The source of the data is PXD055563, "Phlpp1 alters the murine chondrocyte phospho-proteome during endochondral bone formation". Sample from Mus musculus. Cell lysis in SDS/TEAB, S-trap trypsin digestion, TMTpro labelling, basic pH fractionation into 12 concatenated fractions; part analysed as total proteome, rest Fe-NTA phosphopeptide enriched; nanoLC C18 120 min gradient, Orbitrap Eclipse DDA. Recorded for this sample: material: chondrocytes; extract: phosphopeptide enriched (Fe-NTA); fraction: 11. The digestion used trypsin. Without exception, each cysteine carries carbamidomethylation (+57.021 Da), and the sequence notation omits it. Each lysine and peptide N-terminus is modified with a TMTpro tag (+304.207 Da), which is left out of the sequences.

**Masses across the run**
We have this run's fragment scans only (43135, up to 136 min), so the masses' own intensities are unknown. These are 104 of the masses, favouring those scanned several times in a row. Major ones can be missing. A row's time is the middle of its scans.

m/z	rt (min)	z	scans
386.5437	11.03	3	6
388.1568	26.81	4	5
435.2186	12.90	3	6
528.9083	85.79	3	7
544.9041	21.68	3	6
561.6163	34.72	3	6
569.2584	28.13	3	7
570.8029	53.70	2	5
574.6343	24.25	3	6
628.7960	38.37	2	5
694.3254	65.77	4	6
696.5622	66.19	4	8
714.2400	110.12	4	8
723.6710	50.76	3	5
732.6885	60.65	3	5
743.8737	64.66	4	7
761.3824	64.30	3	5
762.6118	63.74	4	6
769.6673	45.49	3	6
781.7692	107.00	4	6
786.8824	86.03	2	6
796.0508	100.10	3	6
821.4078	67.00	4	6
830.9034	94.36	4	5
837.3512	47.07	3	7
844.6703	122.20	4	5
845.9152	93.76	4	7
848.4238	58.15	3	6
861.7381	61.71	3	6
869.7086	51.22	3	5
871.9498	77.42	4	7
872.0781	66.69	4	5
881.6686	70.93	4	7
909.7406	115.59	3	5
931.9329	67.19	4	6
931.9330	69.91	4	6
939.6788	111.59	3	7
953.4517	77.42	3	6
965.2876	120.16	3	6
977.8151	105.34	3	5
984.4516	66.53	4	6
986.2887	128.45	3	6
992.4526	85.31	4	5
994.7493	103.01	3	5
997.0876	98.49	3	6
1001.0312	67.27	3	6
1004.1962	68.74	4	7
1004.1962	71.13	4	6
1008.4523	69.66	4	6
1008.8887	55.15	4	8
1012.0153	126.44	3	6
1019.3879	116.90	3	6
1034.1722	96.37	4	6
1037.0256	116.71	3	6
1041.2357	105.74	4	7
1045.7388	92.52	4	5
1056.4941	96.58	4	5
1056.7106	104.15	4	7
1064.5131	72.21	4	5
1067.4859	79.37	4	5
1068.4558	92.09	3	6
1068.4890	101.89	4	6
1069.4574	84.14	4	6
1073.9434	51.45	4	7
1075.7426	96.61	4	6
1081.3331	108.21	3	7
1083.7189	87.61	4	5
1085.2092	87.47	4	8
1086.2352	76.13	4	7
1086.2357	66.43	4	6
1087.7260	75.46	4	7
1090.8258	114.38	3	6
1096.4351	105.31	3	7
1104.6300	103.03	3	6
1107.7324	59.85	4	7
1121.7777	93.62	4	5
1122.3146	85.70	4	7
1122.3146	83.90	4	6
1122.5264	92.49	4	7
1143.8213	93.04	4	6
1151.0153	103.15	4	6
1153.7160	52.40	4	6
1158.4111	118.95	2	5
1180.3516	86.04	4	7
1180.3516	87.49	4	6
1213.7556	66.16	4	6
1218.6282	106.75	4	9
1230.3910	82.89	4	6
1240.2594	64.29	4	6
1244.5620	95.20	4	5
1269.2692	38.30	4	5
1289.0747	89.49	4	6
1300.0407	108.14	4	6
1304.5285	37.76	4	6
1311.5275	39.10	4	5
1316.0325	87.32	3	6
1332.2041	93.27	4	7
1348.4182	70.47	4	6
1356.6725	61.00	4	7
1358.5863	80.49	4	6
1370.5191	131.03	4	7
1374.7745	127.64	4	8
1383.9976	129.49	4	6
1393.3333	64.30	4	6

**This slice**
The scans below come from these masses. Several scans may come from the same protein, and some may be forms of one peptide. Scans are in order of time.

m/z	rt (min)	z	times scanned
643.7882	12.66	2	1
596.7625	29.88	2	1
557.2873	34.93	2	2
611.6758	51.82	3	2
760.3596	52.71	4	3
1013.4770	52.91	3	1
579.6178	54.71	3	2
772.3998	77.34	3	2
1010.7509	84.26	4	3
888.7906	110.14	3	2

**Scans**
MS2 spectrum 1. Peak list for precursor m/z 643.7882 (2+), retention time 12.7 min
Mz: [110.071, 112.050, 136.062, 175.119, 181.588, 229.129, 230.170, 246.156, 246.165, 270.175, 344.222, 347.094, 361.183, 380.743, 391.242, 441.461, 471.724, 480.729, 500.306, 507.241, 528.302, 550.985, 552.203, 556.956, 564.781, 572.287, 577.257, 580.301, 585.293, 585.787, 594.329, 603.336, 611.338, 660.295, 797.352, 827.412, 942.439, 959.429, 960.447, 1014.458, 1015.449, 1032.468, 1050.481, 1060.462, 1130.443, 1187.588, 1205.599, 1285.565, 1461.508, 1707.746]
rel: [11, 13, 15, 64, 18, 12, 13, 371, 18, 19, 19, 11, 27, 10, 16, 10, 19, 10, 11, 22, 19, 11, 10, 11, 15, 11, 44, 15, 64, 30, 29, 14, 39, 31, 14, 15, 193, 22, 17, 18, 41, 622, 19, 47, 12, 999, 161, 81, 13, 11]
Labelled peaks:
- y1 +R, 175.12
- y2 +A, 246.16
- y3 +D, 361.18
- y5 +SE, 577.26
- b4, 797.35
- y2-NH3, 229.13
- y6-H2O, 660.30
- Imm-H, 110.07
Shortlist:
  S[+79.9663]HTSEDAR [toss-up, 60%]
  SHT[+79.9663]SEDAR [long shot, 35%]
From: Protein NDRG1 (Ndrg1, Q62433)

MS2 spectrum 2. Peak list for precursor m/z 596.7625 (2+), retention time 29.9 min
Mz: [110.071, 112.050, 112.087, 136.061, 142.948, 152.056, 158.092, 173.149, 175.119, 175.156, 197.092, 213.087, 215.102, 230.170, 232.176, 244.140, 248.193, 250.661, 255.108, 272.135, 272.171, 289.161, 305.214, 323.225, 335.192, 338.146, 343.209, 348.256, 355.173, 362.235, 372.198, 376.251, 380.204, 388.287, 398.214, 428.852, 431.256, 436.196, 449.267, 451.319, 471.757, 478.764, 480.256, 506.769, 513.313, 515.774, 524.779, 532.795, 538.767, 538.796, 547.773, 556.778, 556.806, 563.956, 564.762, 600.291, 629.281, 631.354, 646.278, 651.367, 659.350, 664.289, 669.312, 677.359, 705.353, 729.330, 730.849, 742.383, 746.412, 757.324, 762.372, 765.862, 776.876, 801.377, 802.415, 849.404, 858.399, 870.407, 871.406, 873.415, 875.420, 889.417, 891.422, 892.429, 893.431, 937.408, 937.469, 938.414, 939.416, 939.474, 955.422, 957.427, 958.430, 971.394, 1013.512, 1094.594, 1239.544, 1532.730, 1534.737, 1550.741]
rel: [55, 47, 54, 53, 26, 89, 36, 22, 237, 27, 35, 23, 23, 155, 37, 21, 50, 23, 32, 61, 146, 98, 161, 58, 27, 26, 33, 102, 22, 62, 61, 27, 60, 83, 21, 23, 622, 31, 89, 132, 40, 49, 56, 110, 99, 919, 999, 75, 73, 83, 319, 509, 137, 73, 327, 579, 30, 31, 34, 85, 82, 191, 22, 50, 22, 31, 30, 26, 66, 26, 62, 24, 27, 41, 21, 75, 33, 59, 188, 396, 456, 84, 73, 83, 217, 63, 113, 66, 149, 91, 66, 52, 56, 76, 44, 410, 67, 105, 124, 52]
Labelled peaks:
- y1 +R, 175.12
- y2 +N, 289.16
- y3 +M[+15.9949], 436.20
- y5 +PM, 664.29
- b1 +G, 362.24
- b4 +S[+79.9663]PM, 757.32
- y1-NH3, 158.09
- y2-NH3, 272.14
- y3-CH4SO, 372.20
- y5-CH4SO, 600.29
- b2-H3PO4, 431.26
- b4-H3PO4, 659.35
- a4, 729.33
- parent-H3PO4++, 547.77
- parent-CH4SO++, 564.76
- Imm-R-NH3, 112.09
- whole tag, 305.21
Shortlist:
  GS[+79.9663]PMM[+15.9949]NR [near certain, 99%]
From: Nuclear receptor corepressor 1 (Ncor1, Q60974)

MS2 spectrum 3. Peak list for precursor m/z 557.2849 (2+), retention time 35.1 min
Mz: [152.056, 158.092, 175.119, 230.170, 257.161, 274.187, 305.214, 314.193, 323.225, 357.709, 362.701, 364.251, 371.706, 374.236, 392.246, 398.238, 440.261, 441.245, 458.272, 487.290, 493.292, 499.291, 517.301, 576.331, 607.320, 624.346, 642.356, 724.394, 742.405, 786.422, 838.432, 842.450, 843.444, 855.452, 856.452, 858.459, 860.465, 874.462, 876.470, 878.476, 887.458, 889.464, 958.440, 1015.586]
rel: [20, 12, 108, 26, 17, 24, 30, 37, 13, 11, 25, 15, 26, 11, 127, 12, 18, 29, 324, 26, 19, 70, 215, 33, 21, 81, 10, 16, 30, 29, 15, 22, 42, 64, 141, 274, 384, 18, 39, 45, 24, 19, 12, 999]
Labelled peaks:
- y1 +R, 175.12
- y2 +V, 274.19
- y4 +PS, 458.27
- b1 +S, 392.25
- y1-NH3, 158.09
- y2-NH3, 257.16
- y4-H2O, 440.26
- y4-NH3, 441.25
- y6-H3PO4, 624.35
- b5-H3PO4, 742.41
- a1, 364.25
- whole tag, 305.21
Shortlist:
  SPS[+79.9663]PSVR [very likely, 85%]
  S[+79.9663]PSPSVR [long shot, 10%]
From: Nuclear receptor corepressor 1 (Ncor1, Q60974) (or a close relative)

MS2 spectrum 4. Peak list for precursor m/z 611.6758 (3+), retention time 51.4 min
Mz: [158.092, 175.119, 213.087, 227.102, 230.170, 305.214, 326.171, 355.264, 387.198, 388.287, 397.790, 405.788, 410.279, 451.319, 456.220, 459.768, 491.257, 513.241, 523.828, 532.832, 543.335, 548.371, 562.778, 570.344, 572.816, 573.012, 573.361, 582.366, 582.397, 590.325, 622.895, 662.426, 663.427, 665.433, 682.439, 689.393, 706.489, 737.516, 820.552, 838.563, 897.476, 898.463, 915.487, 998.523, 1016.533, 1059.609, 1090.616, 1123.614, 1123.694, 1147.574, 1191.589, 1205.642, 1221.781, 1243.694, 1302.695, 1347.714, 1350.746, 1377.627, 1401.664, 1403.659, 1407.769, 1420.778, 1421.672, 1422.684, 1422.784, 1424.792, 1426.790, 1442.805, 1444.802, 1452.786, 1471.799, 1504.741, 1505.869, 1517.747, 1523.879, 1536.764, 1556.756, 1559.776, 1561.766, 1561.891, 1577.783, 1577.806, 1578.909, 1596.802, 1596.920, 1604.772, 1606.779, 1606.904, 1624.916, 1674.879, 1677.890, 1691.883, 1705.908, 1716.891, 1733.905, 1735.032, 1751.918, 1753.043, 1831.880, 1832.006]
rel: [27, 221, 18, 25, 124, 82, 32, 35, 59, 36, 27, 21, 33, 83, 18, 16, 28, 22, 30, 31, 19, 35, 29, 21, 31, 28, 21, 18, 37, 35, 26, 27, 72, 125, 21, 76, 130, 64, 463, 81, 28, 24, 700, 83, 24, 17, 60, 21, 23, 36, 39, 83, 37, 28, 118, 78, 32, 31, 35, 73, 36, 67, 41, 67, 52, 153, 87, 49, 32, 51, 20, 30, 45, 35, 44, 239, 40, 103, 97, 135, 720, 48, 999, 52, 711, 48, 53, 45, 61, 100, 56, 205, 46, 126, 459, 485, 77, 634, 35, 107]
Labelled peaks:
- y1 +R, 175.12
- y4 +QST, 491.26
- y5 +V, 590.33
- y6 +V, 689.39
- y8 +PE, 915.49
- b1 +K, 737.52
- b2++ +T[+79.9663], 459.77
- b4++ +PE, 572.82
- b5 +V, 1243.69
- y1-NH3, 158.09
- y8-H2O, 897.48
- y8-NH3, 898.46
- y9-H3PO4, 998.52
- b2-H3PO4, 820.55
- b4-H3PO4++, 523.83
- b5-H3PO4++, 573.36
- b6-H3PO4++, 622.90
- whole tag, 305.21
Shortlist:
  KT[+79.9663]PEVVQSTR [near certain, 99%]
From: Nuclear receptor corepressor 1 (Ncor1, Q60974)

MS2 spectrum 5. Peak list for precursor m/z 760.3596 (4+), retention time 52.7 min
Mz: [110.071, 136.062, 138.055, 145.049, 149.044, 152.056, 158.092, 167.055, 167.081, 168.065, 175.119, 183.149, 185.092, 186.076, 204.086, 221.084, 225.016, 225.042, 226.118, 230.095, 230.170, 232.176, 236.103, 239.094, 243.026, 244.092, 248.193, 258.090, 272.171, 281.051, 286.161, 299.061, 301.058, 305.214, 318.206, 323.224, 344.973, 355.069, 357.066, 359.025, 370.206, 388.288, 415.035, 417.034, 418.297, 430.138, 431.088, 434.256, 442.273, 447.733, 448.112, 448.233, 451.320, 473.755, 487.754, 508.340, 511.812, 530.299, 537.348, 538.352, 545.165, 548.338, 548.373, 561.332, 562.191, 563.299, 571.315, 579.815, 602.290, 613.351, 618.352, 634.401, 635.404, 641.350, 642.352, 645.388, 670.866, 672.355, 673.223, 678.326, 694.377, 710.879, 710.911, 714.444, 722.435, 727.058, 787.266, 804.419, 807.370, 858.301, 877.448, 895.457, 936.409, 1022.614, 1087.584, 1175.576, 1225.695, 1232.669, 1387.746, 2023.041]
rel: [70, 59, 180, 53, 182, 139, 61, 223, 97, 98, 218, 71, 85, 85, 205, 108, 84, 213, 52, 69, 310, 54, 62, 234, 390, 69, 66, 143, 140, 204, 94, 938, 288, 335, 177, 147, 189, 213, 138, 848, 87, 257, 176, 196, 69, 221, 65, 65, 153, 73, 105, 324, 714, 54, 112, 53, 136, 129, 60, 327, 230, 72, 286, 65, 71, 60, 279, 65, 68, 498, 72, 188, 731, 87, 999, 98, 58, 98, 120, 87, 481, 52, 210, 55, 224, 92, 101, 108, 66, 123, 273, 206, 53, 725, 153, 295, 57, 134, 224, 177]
Labelled peaks:
- y1 +K, 451.32
- y2 +S, 538.35
- y3 +P, 635.40
- y3++, 318.21
- y4 +S, 722.44
- b1 +H, 442.27
- b2 +E, 571.32
- b2++, 286.16
- b3 +A, 642.35
- b4++ +P, 370.21
- b8++, 602.29
- b6-H3PO4, 895.46
- b6-H3PO4++, 448.23
- b15-NH3++, 936.41
- internal-PCGD, 430.14
- internal-CGDD, 448.11
- internal-PCGDD, 545.17
- internal-PCGDDQ, 673.22
- Imm-H, 110.07
- whole tag, 305.21
Shortlist:
  HEAPSS[+79.9663]PLAGQPCGDDQNASPSK [likely, 75%]
  HEAPS[+79.9663]SPLAGQPCGDDQNASPSK [long shot, 15%]
From: a variant or close relative of Nuclear receptor corepressor 1 (Ncor1, Q60974)

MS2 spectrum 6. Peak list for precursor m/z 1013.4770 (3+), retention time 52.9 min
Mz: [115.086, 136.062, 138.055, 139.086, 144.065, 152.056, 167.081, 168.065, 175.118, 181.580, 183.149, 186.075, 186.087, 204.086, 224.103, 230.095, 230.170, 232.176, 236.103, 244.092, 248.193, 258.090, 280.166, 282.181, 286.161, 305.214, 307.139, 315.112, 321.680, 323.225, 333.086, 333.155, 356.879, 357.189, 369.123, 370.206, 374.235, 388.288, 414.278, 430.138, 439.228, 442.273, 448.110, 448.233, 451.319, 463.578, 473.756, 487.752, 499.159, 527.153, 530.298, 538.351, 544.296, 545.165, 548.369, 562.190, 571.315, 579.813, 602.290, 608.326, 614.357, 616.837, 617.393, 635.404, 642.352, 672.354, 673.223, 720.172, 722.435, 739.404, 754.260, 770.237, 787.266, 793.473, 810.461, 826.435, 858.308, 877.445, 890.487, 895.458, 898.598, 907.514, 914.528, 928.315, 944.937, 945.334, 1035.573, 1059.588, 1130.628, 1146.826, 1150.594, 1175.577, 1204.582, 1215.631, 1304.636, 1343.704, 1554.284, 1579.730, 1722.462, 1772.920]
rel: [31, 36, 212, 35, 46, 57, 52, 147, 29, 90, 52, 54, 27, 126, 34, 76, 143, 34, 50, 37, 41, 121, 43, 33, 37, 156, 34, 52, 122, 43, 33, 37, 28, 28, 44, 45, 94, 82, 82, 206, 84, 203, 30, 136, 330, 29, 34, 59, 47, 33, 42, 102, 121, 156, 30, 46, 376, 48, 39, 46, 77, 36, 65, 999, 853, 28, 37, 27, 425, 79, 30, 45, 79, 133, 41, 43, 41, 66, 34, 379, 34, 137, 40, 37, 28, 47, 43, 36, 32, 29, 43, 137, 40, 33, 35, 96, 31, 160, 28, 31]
Labelled peaks:
- y1 +K, 451.32
- y2 +S, 538.35
- y3 +P, 635.40
- y4 +S, 722.44
- y5 +A, 793.47
- y6 +N, 907.51
- y7 +Q, 1035.57
- y8 +D, 1150.59
- y12, 1579.73
- b1 +H, 442.27
- b2 +E, 571.32
- b2++, 286.16
- b3 +A, 642.35
- b3++, 321.68
- b4 +P, 739.40
- b4++, 370.21
- b5 +S, 826.44
- b8++ +S[+79.9663]PL, 602.29
- y3-H2O, 617.39
- y6-NH3, 890.49
- y10-H2O, 1304.64
- b6-H3PO4, 895.46
- b6-H3PO4++, 448.23
- a1, 414.28
- a3, 614.36
- internal-GQ, 186.09
- internal-PC-CO, 230.10
- internal-DQ, 244.09
- internal-PC, 258.09
- internal-PLA, 282.18
- internal-PCG, 315.11
- internal-CGD, 333.09
- internal-PCGD, 430.14
- internal-CGDD, 448.11
- internal-PCGDD, 545.17
- internal-PCGDDQ, 673.22
- whole tag, 305.21
Shortlist:
  HEAPSS[+79.9663]PLAGQPCGDDQNASPSK [near certain, 98%]
From: a variant or close relative of Nuclear receptor corepressor 1 (Ncor1, Q60974)

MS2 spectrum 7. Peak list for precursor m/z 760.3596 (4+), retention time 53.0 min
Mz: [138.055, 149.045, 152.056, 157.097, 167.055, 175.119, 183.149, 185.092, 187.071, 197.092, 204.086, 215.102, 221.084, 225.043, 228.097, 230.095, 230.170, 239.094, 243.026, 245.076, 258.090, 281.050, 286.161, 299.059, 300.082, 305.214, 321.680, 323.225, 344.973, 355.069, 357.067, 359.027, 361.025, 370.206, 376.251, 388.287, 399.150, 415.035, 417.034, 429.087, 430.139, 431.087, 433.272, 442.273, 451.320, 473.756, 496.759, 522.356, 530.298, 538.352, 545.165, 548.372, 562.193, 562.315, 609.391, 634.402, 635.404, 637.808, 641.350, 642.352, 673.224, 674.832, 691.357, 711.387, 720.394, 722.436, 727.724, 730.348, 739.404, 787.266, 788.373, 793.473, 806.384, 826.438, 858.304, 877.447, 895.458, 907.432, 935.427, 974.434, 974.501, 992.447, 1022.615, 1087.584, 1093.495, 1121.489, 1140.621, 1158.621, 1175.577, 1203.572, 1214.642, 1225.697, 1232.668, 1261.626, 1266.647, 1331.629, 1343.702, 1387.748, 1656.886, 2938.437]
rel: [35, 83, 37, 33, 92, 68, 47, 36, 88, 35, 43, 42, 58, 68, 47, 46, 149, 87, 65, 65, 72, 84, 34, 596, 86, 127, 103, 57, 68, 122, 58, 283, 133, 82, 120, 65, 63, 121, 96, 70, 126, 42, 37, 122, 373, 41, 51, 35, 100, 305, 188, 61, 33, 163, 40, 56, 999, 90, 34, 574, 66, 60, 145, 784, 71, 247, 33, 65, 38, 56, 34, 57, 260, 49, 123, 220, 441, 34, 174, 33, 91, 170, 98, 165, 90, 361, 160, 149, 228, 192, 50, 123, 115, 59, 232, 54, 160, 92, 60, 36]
Same neutral mass as scan 6, in a different charge state and at about the same time. Recurring here: that scan's b4, b4++, b5, y1, y2, y3, y4 and y5.
Labelled peaks:
- y1 +K, 451.32
- y2 +S, 538.35
- y3 +P, 635.40
- y4 +S, 722.44
- y5 +A, 793.47
- b1 +H, 442.27
- b2++ +E, 286.16
- b3 +A, 642.35
- b3++, 321.68
- b4 +P, 739.40
- b4++, 370.21
- b5 +S, 826.44
- b8 +S[+79.9663]PL, 1203.57
- b9++ +A, 637.81
- b10 +G, 1331.63
- b11++ +Q, 730.35
- b6-H3PO4, 895.46
- b7-H3PO4++, 496.76
- a8, 1175.58
- internal-PCGD, 430.14
- internal-PCGDD, 545.17
- internal-PCGDDQ, 673.22
- whole tag, 305.21
Shortlist:
  HEAPSS[+79.9663]PLAGQPCGDDQNASPSK [near certain, 98%]
From: a variant or close relative of Nuclear receptor corepressor 1 (Ncor1, Q60974)

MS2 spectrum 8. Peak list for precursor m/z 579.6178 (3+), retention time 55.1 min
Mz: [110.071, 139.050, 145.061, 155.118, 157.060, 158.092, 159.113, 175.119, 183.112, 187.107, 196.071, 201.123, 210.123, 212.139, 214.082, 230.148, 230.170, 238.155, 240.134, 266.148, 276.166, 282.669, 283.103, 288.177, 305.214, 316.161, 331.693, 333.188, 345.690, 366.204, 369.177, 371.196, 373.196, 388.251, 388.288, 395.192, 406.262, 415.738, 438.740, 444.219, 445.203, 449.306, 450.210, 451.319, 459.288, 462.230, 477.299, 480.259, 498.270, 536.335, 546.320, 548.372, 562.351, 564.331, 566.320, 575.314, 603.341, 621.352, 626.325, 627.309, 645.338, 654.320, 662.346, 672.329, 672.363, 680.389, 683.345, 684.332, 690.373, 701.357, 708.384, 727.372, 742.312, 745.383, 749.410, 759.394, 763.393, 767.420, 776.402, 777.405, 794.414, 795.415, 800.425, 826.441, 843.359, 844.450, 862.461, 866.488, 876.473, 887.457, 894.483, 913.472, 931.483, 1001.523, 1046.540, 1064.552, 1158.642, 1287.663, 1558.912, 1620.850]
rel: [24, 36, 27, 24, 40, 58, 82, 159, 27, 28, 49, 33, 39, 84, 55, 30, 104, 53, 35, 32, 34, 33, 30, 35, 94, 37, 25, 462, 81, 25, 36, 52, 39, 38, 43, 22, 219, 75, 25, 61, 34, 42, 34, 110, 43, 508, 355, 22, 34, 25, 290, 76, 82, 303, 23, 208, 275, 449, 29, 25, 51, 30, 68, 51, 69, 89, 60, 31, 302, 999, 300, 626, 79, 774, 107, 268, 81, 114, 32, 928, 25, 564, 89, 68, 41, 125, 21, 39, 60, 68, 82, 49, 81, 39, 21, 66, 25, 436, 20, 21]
Labelled peaks:
- y1 +R, 175.12
- y2 +T, 276.17
- y3 +G, 333.19
- y4 +E, 462.23
- y5 +L, 575.31
- y6 +S[+79.9663], 742.31
- y7 +T, 843.36
- b1 +T, 406.26
- b2 +A, 477.30
- b3 +S, 564.33
- b4 +G, 621.35
- b5 +S, 708.38
- b6 +S, 795.42
- b7 +V, 894.48
- y1-NH3, 158.09
- y3-NH3, 316.16
- y4-H2O, 444.22
- y4-NH3, 445.20
- y7-H3PO4, 745.38
- y7-H3PO4++, 373.20
- y8-H3PO4, 844.45
- y9-H3PO4, 931.48
- b2-H2O, 459.29
- b3-H2O, 546.32
- b4-H2O, 603.34
- b5-H2O, 690.37
- b6-H2O, 777.41
- b7-H2O, 876.47
- b9-H3PO4, 1064.55
- a2, 449.31
- a3, 536.34
- a5, 680.39
- a6, 767.42
- a7, 866.49
- internal-SG, 145.06
- internal-SV-CO, 159.11
- internal-VT-H2O, 183.11
- internal-SV, 187.11
- internal-VT, 201.12
- whole tag, 305.21
Shortlist:
  TASGSSVTS[+79.9663]LEGTR [likely, 70%]
  TASGSSVT[+79.9663]SLEGTR [long shot, 30%]
From: Protein NDRG1 (Ndrg1, Q62433)

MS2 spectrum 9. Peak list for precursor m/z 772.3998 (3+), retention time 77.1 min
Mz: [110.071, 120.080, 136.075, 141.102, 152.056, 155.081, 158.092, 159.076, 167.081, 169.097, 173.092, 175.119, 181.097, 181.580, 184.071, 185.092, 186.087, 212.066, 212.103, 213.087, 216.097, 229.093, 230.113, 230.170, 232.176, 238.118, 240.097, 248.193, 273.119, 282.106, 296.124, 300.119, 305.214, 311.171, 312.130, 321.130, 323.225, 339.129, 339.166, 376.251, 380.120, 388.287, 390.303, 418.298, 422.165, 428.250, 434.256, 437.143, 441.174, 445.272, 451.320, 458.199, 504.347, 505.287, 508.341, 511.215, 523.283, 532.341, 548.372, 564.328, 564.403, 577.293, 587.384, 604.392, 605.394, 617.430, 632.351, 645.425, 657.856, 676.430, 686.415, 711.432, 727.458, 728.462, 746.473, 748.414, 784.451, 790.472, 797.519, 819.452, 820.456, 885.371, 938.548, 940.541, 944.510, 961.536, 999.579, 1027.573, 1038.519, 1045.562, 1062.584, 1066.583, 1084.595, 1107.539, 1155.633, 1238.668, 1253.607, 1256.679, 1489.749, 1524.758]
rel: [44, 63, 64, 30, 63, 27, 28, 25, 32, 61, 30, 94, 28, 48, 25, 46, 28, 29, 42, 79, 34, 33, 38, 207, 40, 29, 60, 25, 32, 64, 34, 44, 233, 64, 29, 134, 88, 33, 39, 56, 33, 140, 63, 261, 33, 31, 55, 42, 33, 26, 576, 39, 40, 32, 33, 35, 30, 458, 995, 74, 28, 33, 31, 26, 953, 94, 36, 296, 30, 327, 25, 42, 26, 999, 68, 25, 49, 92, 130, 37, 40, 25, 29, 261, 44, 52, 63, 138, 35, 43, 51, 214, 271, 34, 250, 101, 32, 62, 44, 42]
Labelled peaks:
- y1 +K, 451.32
- y2 +P, 548.37
- y3 +G, 605.39
- y4 +A, 676.43
- y5 +N, 790.47
- y7 +GN, 961.54
- y8 +T, 1062.58
- b1 +L, 418.30
- b2 +N, 532.34
- b3 +I, 645.43
- b4 +T, 746.47
- b9, 1253.61
- y3-H2O, 587.38
- y7-NH3, 944.51
- y8-NH3, 1045.56
- y8-NH3++, 523.28
- b4-H2O, 728.46
- b6-H2O, 940.54
- b7-H3PO4, 1027.57
- b7-H2O, 1107.54
- b8-H3PO4, 1084.60
- b9-H3PO4, 1155.63
- b10-H3PO4, 1256.68
- a1, 390.30
- a2, 504.35
- a3, 617.43
- internal-GP, 155.08
- internal-NA-CO, 158.09
- internal-TG, 159.08
- internal-AT, 173.09
- internal-PN[+0.9840]-CO, 185.09
- internal-NA, 186.09
- internal-GAT-H2O, 212.10
- internal-PN[+0.9840], 213.09
- internal-NN, 229.09
- internal-GAT, 230.11
- internal-TGN, 273.12
- whole tag, 305.21
Shortlist:
  LNITPN[+0.9840]S[+79.9663]GATGNNAGPK [very likely, 90%]
From: Protein NDRG1 (Ndrg1, Q62433)

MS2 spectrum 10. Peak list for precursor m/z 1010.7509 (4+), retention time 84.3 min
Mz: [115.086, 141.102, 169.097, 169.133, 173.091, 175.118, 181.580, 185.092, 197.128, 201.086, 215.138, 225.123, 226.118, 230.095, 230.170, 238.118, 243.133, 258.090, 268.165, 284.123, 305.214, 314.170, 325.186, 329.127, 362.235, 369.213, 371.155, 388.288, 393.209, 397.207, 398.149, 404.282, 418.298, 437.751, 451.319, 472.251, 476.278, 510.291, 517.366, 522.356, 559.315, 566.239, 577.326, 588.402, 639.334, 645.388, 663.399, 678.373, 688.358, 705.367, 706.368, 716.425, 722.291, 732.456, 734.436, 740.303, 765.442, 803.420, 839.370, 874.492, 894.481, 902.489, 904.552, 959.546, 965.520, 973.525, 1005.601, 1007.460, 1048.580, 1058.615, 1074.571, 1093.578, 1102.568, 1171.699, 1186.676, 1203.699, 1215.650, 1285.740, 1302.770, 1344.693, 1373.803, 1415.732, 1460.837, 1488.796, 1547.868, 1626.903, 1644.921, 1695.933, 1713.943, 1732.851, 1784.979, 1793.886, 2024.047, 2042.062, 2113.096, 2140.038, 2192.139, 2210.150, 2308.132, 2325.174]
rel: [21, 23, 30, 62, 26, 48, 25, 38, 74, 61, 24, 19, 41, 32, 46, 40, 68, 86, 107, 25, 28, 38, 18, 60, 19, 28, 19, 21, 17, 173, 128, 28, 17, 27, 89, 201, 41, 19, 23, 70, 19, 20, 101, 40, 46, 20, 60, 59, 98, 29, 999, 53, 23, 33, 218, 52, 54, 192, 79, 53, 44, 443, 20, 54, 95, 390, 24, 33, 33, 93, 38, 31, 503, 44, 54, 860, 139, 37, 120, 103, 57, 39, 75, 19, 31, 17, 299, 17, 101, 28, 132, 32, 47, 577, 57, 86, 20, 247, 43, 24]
Labelled peaks:
- y1 +R, 175.12
- y4 +PAE, 472.25
- y5 +K, 904.55
- y6 +T, 1005.60
- y8 +PT, 1203.70
- y9 +V, 1302.77
- y10 +A, 1373.80
- y11 +S, 1460.84
- y12 +S, 1547.87
- y13 +P, 1644.92
- y17, 2140.04
- y19 +PA, 2308.13
- b1 +G, 362.24
- b2 +N, 476.28
- b3 +T, 577.33
- b4 +E, 706.37
- b5 +P, 803.42
- b6 +V, 902.49
- b7 +A, 973.53
- b8 +E, 1102.57
- b9 +L, 1215.65
- b10 +E, 1344.69
- b11 +A, 1415.73
- b14 +TTD, 1732.85
- y8-NH3, 1186.68
- y9-NH3, 1285.74
- y13-H2O, 1626.90
- y14-H3PO4, 1713.94
- y15-H3PO4, 1784.98
- y17-H3PO4, 2042.06
- y18-H3PO4, 2113.10
- y19-H3PO4, 2210.15
- y20-H3PO4, 2325.17
- b3-H2O, 559.32
- b4-H2O, 688.36
- a4, 678.37
- a6, 874.49
- a8, 1074.57
- internal-PA-CO, 141.10
- internal-PA, 169.10
- internal-PV-CO, 169.13
- internal-AT, 173.09
- internal-PS, 185.09
- internal-PV, 197.13
- internal-AE, 201.09
- internal-EL-CO, 215.14
- internal-EL-H2O, 225.12
- internal-PC-CO, 230.10
- internal-EL, 243.13
- internal-PC, 258.09
- internal-PVA, 268.17
- internal-DPA, 284.12
- internal-AEL, 314.17
- internal-APC, 329.13
- internal-AVPT, 369.21
- internal-EPVA, 397.21
- internal-PVAEL, 510.29
- internal-PVAELE, 639.33
- internal-PTTK, 732.46
- whole tag, 305.21
Shortlist:
  GNTEPVAELEATTDPAPCAS[+79.9663]PSSAVPTTKPAER [near certain, 99%]
From: Nuclear receptor corepressor 1 (Ncor1, Q60974)

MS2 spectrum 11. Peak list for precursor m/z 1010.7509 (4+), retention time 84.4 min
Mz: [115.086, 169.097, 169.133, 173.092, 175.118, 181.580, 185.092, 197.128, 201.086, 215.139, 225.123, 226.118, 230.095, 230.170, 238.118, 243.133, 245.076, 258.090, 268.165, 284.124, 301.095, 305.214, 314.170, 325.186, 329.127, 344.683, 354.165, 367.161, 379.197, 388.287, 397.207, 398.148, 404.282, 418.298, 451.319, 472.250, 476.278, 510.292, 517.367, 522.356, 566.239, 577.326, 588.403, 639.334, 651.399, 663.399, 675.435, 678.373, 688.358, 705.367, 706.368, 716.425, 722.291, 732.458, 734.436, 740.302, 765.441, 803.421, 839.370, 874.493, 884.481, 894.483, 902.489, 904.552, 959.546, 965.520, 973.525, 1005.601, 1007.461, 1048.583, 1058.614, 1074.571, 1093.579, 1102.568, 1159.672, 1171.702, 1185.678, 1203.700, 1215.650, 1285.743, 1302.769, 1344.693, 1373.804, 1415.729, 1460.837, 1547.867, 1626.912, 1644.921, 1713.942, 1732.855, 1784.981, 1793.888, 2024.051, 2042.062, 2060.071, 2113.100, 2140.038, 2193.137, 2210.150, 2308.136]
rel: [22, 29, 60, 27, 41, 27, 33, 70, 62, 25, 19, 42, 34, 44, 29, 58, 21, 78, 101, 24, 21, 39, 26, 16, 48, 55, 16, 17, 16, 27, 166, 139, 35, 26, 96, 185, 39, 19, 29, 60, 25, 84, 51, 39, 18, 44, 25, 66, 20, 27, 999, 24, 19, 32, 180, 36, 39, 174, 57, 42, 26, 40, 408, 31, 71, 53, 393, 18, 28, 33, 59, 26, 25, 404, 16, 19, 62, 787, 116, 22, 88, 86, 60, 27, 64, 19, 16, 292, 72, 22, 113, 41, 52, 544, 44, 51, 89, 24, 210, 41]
Same precursor as scan 10 and at about the same time. Recurring here: scan 10's y8, y9, y10, y11, y12, y13, y17 and y19.
Labelled peaks:
- y1 +R, 175.12
- y4 +PAE, 472.25
- y5 +K, 904.55
- y6 +T, 1005.60
- y8 +PT, 1203.70
- y9 +V, 1302.77
- y10 +A, 1373.80
- y11 +S, 1460.84
- y12 +S, 1547.87
- y13 +P, 1644.92
- y17, 2140.04
- y19 +PA, 2308.14
- b2 +GN, 476.28
- b3 +T, 577.33
- b4 +E, 706.37
- b5 +P, 803.42
- b6 +V, 902.49
- b7 +A, 973.53
- b8 +E, 1102.57
- b9 +L, 1215.65
- b10 +E, 1344.69
- b11 +A, 1415.73
- b14 +TTD, 1732.86
- y8-H2O, 1185.68
- y9-NH3, 1285.74
- y13-H2O, 1626.91
- y14-H3PO4, 1713.94
- y15-H3PO4, 1784.98
- y17-H3PO4, 2042.06
- y18-H3PO4, 2113.10
- y19-H3PO4, 2210.15
- b4-H2O, 688.36
- b6-H2O, 884.48
- a4, 678.37
- a6, 874.49
- a8, 1074.57
- internal-PA, 169.10
- internal-PV-CO, 169.13
- internal-AT, 173.09
- internal-PS, 185.09
- internal-PV, 197.13
- internal-AE, 201.09
- internal-EL-CO, 215.14
- internal-EL-H2O, 225.12
- internal-PC-CO, 230.10
- internal-EL, 243.13
- internal-PC, 258.09
- internal-PVA, 268.17
- internal-DPA, 284.12
- internal-AEL, 314.17
- internal-APC, 329.13
- internal-EPVA, 397.21
- internal-PVAEL, 510.29
- internal-PVAELE, 639.33
- internal-PTTK, 732.46
- whole tag, 305.21
Shortlist:
  GNTEPVAELEATTDPAPCAS[+79.9663]PSSAVPTTKPAER [near certain, 99%]
From: Nuclear receptor corepressor 1 (Ncor1, Q60974)

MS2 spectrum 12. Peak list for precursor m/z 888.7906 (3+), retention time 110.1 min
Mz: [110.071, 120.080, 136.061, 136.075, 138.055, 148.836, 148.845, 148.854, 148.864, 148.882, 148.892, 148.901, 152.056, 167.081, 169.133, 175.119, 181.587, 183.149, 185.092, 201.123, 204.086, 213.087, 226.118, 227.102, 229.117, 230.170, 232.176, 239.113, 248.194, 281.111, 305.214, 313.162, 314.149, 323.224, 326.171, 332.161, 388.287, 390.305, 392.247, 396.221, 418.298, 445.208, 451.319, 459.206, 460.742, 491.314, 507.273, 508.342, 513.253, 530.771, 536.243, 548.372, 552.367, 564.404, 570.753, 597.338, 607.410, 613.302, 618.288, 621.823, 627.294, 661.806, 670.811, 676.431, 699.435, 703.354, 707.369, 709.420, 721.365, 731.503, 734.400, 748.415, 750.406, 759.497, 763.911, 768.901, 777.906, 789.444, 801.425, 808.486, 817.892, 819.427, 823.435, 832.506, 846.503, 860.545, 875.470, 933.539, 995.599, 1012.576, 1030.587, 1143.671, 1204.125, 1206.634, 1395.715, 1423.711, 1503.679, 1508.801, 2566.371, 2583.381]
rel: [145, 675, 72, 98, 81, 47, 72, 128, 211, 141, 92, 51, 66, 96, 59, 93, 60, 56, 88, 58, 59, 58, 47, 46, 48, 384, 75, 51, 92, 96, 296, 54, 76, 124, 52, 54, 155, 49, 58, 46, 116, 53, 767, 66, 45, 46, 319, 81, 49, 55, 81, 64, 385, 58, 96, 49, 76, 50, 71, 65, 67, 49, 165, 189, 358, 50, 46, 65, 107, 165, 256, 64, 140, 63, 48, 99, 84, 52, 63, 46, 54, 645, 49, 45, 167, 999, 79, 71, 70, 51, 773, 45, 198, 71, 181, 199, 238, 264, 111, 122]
Labelled peaks:
- y1 +K, 451.32
- y2 +T, 552.37
- y3 +F, 699.44
- y4 +F, 846.50
- y5 +S, 933.54
- y6 +P, 1030.59
- y7 +L, 1143.67
- b1 +S, 392.25
- b2 +D, 507.27
- b4 +SR, 750.41
- b5++ +S[+79.9663], 459.21
- b7++ +PG, 536.24
- b12++, 817.89
- y6-H2O, 1012.58
- b5-H3PO4, 819.43
- b8-H3PO4++, 530.77
- b8-H2O++, 570.75
- b9-H2O++, 627.29
- b10-H2O++, 670.81
- b11-H3PO4, 1423.71
- b11-H2O, 1503.68
- b12-H3PO4++, 768.90
- internal-PS-H2O, 167.08
- internal-PS, 185.09
- internal-SI, 201.12
- internal-PSF-H2O, 314.15
- internal-PSF, 332.16
- Imm-F, 120.08
- Imm-Y, 136.08
- whole tag, 305.21
Shortlist:
  SDSRS[+79.9663]PGSISYLPSFFTK [near certain, 98%]
From: Nuclear receptor corepressor 1 (Ncor1, Q60974)

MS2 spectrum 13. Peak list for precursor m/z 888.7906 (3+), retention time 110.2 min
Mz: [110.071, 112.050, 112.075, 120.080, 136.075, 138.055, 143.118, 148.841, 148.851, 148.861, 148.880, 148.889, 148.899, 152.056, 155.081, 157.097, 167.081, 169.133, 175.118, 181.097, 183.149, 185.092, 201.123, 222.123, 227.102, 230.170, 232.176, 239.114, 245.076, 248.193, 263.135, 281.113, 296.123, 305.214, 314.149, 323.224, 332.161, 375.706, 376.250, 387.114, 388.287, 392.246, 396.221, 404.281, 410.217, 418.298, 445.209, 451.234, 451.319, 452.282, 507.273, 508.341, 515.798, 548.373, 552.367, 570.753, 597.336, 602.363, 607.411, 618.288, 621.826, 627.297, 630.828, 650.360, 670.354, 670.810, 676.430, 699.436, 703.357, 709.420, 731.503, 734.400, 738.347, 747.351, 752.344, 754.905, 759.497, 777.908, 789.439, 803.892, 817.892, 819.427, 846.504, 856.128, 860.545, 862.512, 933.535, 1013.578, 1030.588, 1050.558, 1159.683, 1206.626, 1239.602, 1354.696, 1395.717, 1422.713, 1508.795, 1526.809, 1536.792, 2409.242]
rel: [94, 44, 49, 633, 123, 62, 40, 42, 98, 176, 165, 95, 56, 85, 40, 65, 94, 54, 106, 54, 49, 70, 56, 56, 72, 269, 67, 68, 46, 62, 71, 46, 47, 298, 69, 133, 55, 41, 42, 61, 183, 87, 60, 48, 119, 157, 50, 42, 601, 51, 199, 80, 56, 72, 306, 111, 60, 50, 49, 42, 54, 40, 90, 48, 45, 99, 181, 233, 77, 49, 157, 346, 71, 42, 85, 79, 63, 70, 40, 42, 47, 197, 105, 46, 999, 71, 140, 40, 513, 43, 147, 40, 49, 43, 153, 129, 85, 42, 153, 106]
Same precursor as scan 12 and at about the same time. The peaks in common include scan 12's b2, b12++, y1, y2, y3, y4, y5 and y6.
Labelled peaks:
- y1 +K, 451.32
- y2 +T, 552.37
- y3 +F, 699.44
- y4 +F, 846.50
- y5 +S, 933.54
- y6 +P, 1030.59
- y6++, 515.80
- b1 +S, 392.25
- b2 +D, 507.27
- b4++ +SR, 375.71
- b12++, 817.89
- b5-H3PO4, 819.43
- b5-H3PO4++, 410.22
- b8-H2O++, 570.75
- b9-H2O++, 627.30
- b10-H3PO4++, 630.83
- b10-H2O++, 670.81
- b11-H2O++, 752.34
- b12-H3PO4, 1536.79
- parent-H3PO4+++, 856.13
- internal-PSF-H2O, 314.15
- internal-PSF, 332.16
- Imm-F, 120.08
- Imm-Y, 136.08
- whole tag, 305.21
Shortlist:
  SDSRS[+79.9663]PGSISYLPSFFTK [very likely, 90%]
From: Nuclear receptor corepressor 1 (Ncor1, Q60974)

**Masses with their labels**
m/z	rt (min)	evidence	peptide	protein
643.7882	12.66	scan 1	S[+79.9663]HTSEDAR (site uncertain)	Ndrg1
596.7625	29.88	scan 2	GS[+79.9663]PMM[+15.9949]NR	Ncor1
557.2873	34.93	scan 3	SPS[+79.9663]PSVR (site uncertain)	Ncor1 (or a close relative)
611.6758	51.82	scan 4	KT[+79.9663]PEVVQSTR	Ncor1
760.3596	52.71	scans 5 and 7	HEAPSS[+79.9663]PLAGQPCGDDQNASPSK	a variant or close relative of Ncor1
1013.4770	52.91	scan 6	HEAPSS[+79.9663]PLAGQPCGDDQNASPSK	a variant or close relative of Ncor1
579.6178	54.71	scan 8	TASGSSVTS[+79.9663]LEGTR (site uncertain)	Ndrg1
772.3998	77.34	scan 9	LNITPN[+0.9840]S[+79.9663]GATGNNAGPK	Ndrg1
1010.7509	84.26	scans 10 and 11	GNTEPVAELEATTDPAPCAS[+79.9663]PSSAVPTTKPAER	Ncor1
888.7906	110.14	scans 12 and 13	SDSRS[+79.9663]PGSISYLPSFFTK	Ncor1

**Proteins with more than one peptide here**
- Scans 1, 8 and 9: 3 peptides of Protein NDRG1 (Ndrg1, Q62433). These scans cover residues 328-341 and 364-388 of its 394 residues.
- Scans 2, 3, 4, 5, 6, 7, 10, 11, 12 and 13: 6 peptides of Nuclear receptor corepressor 1 (Ncor1, Q60974) or of its close relatives.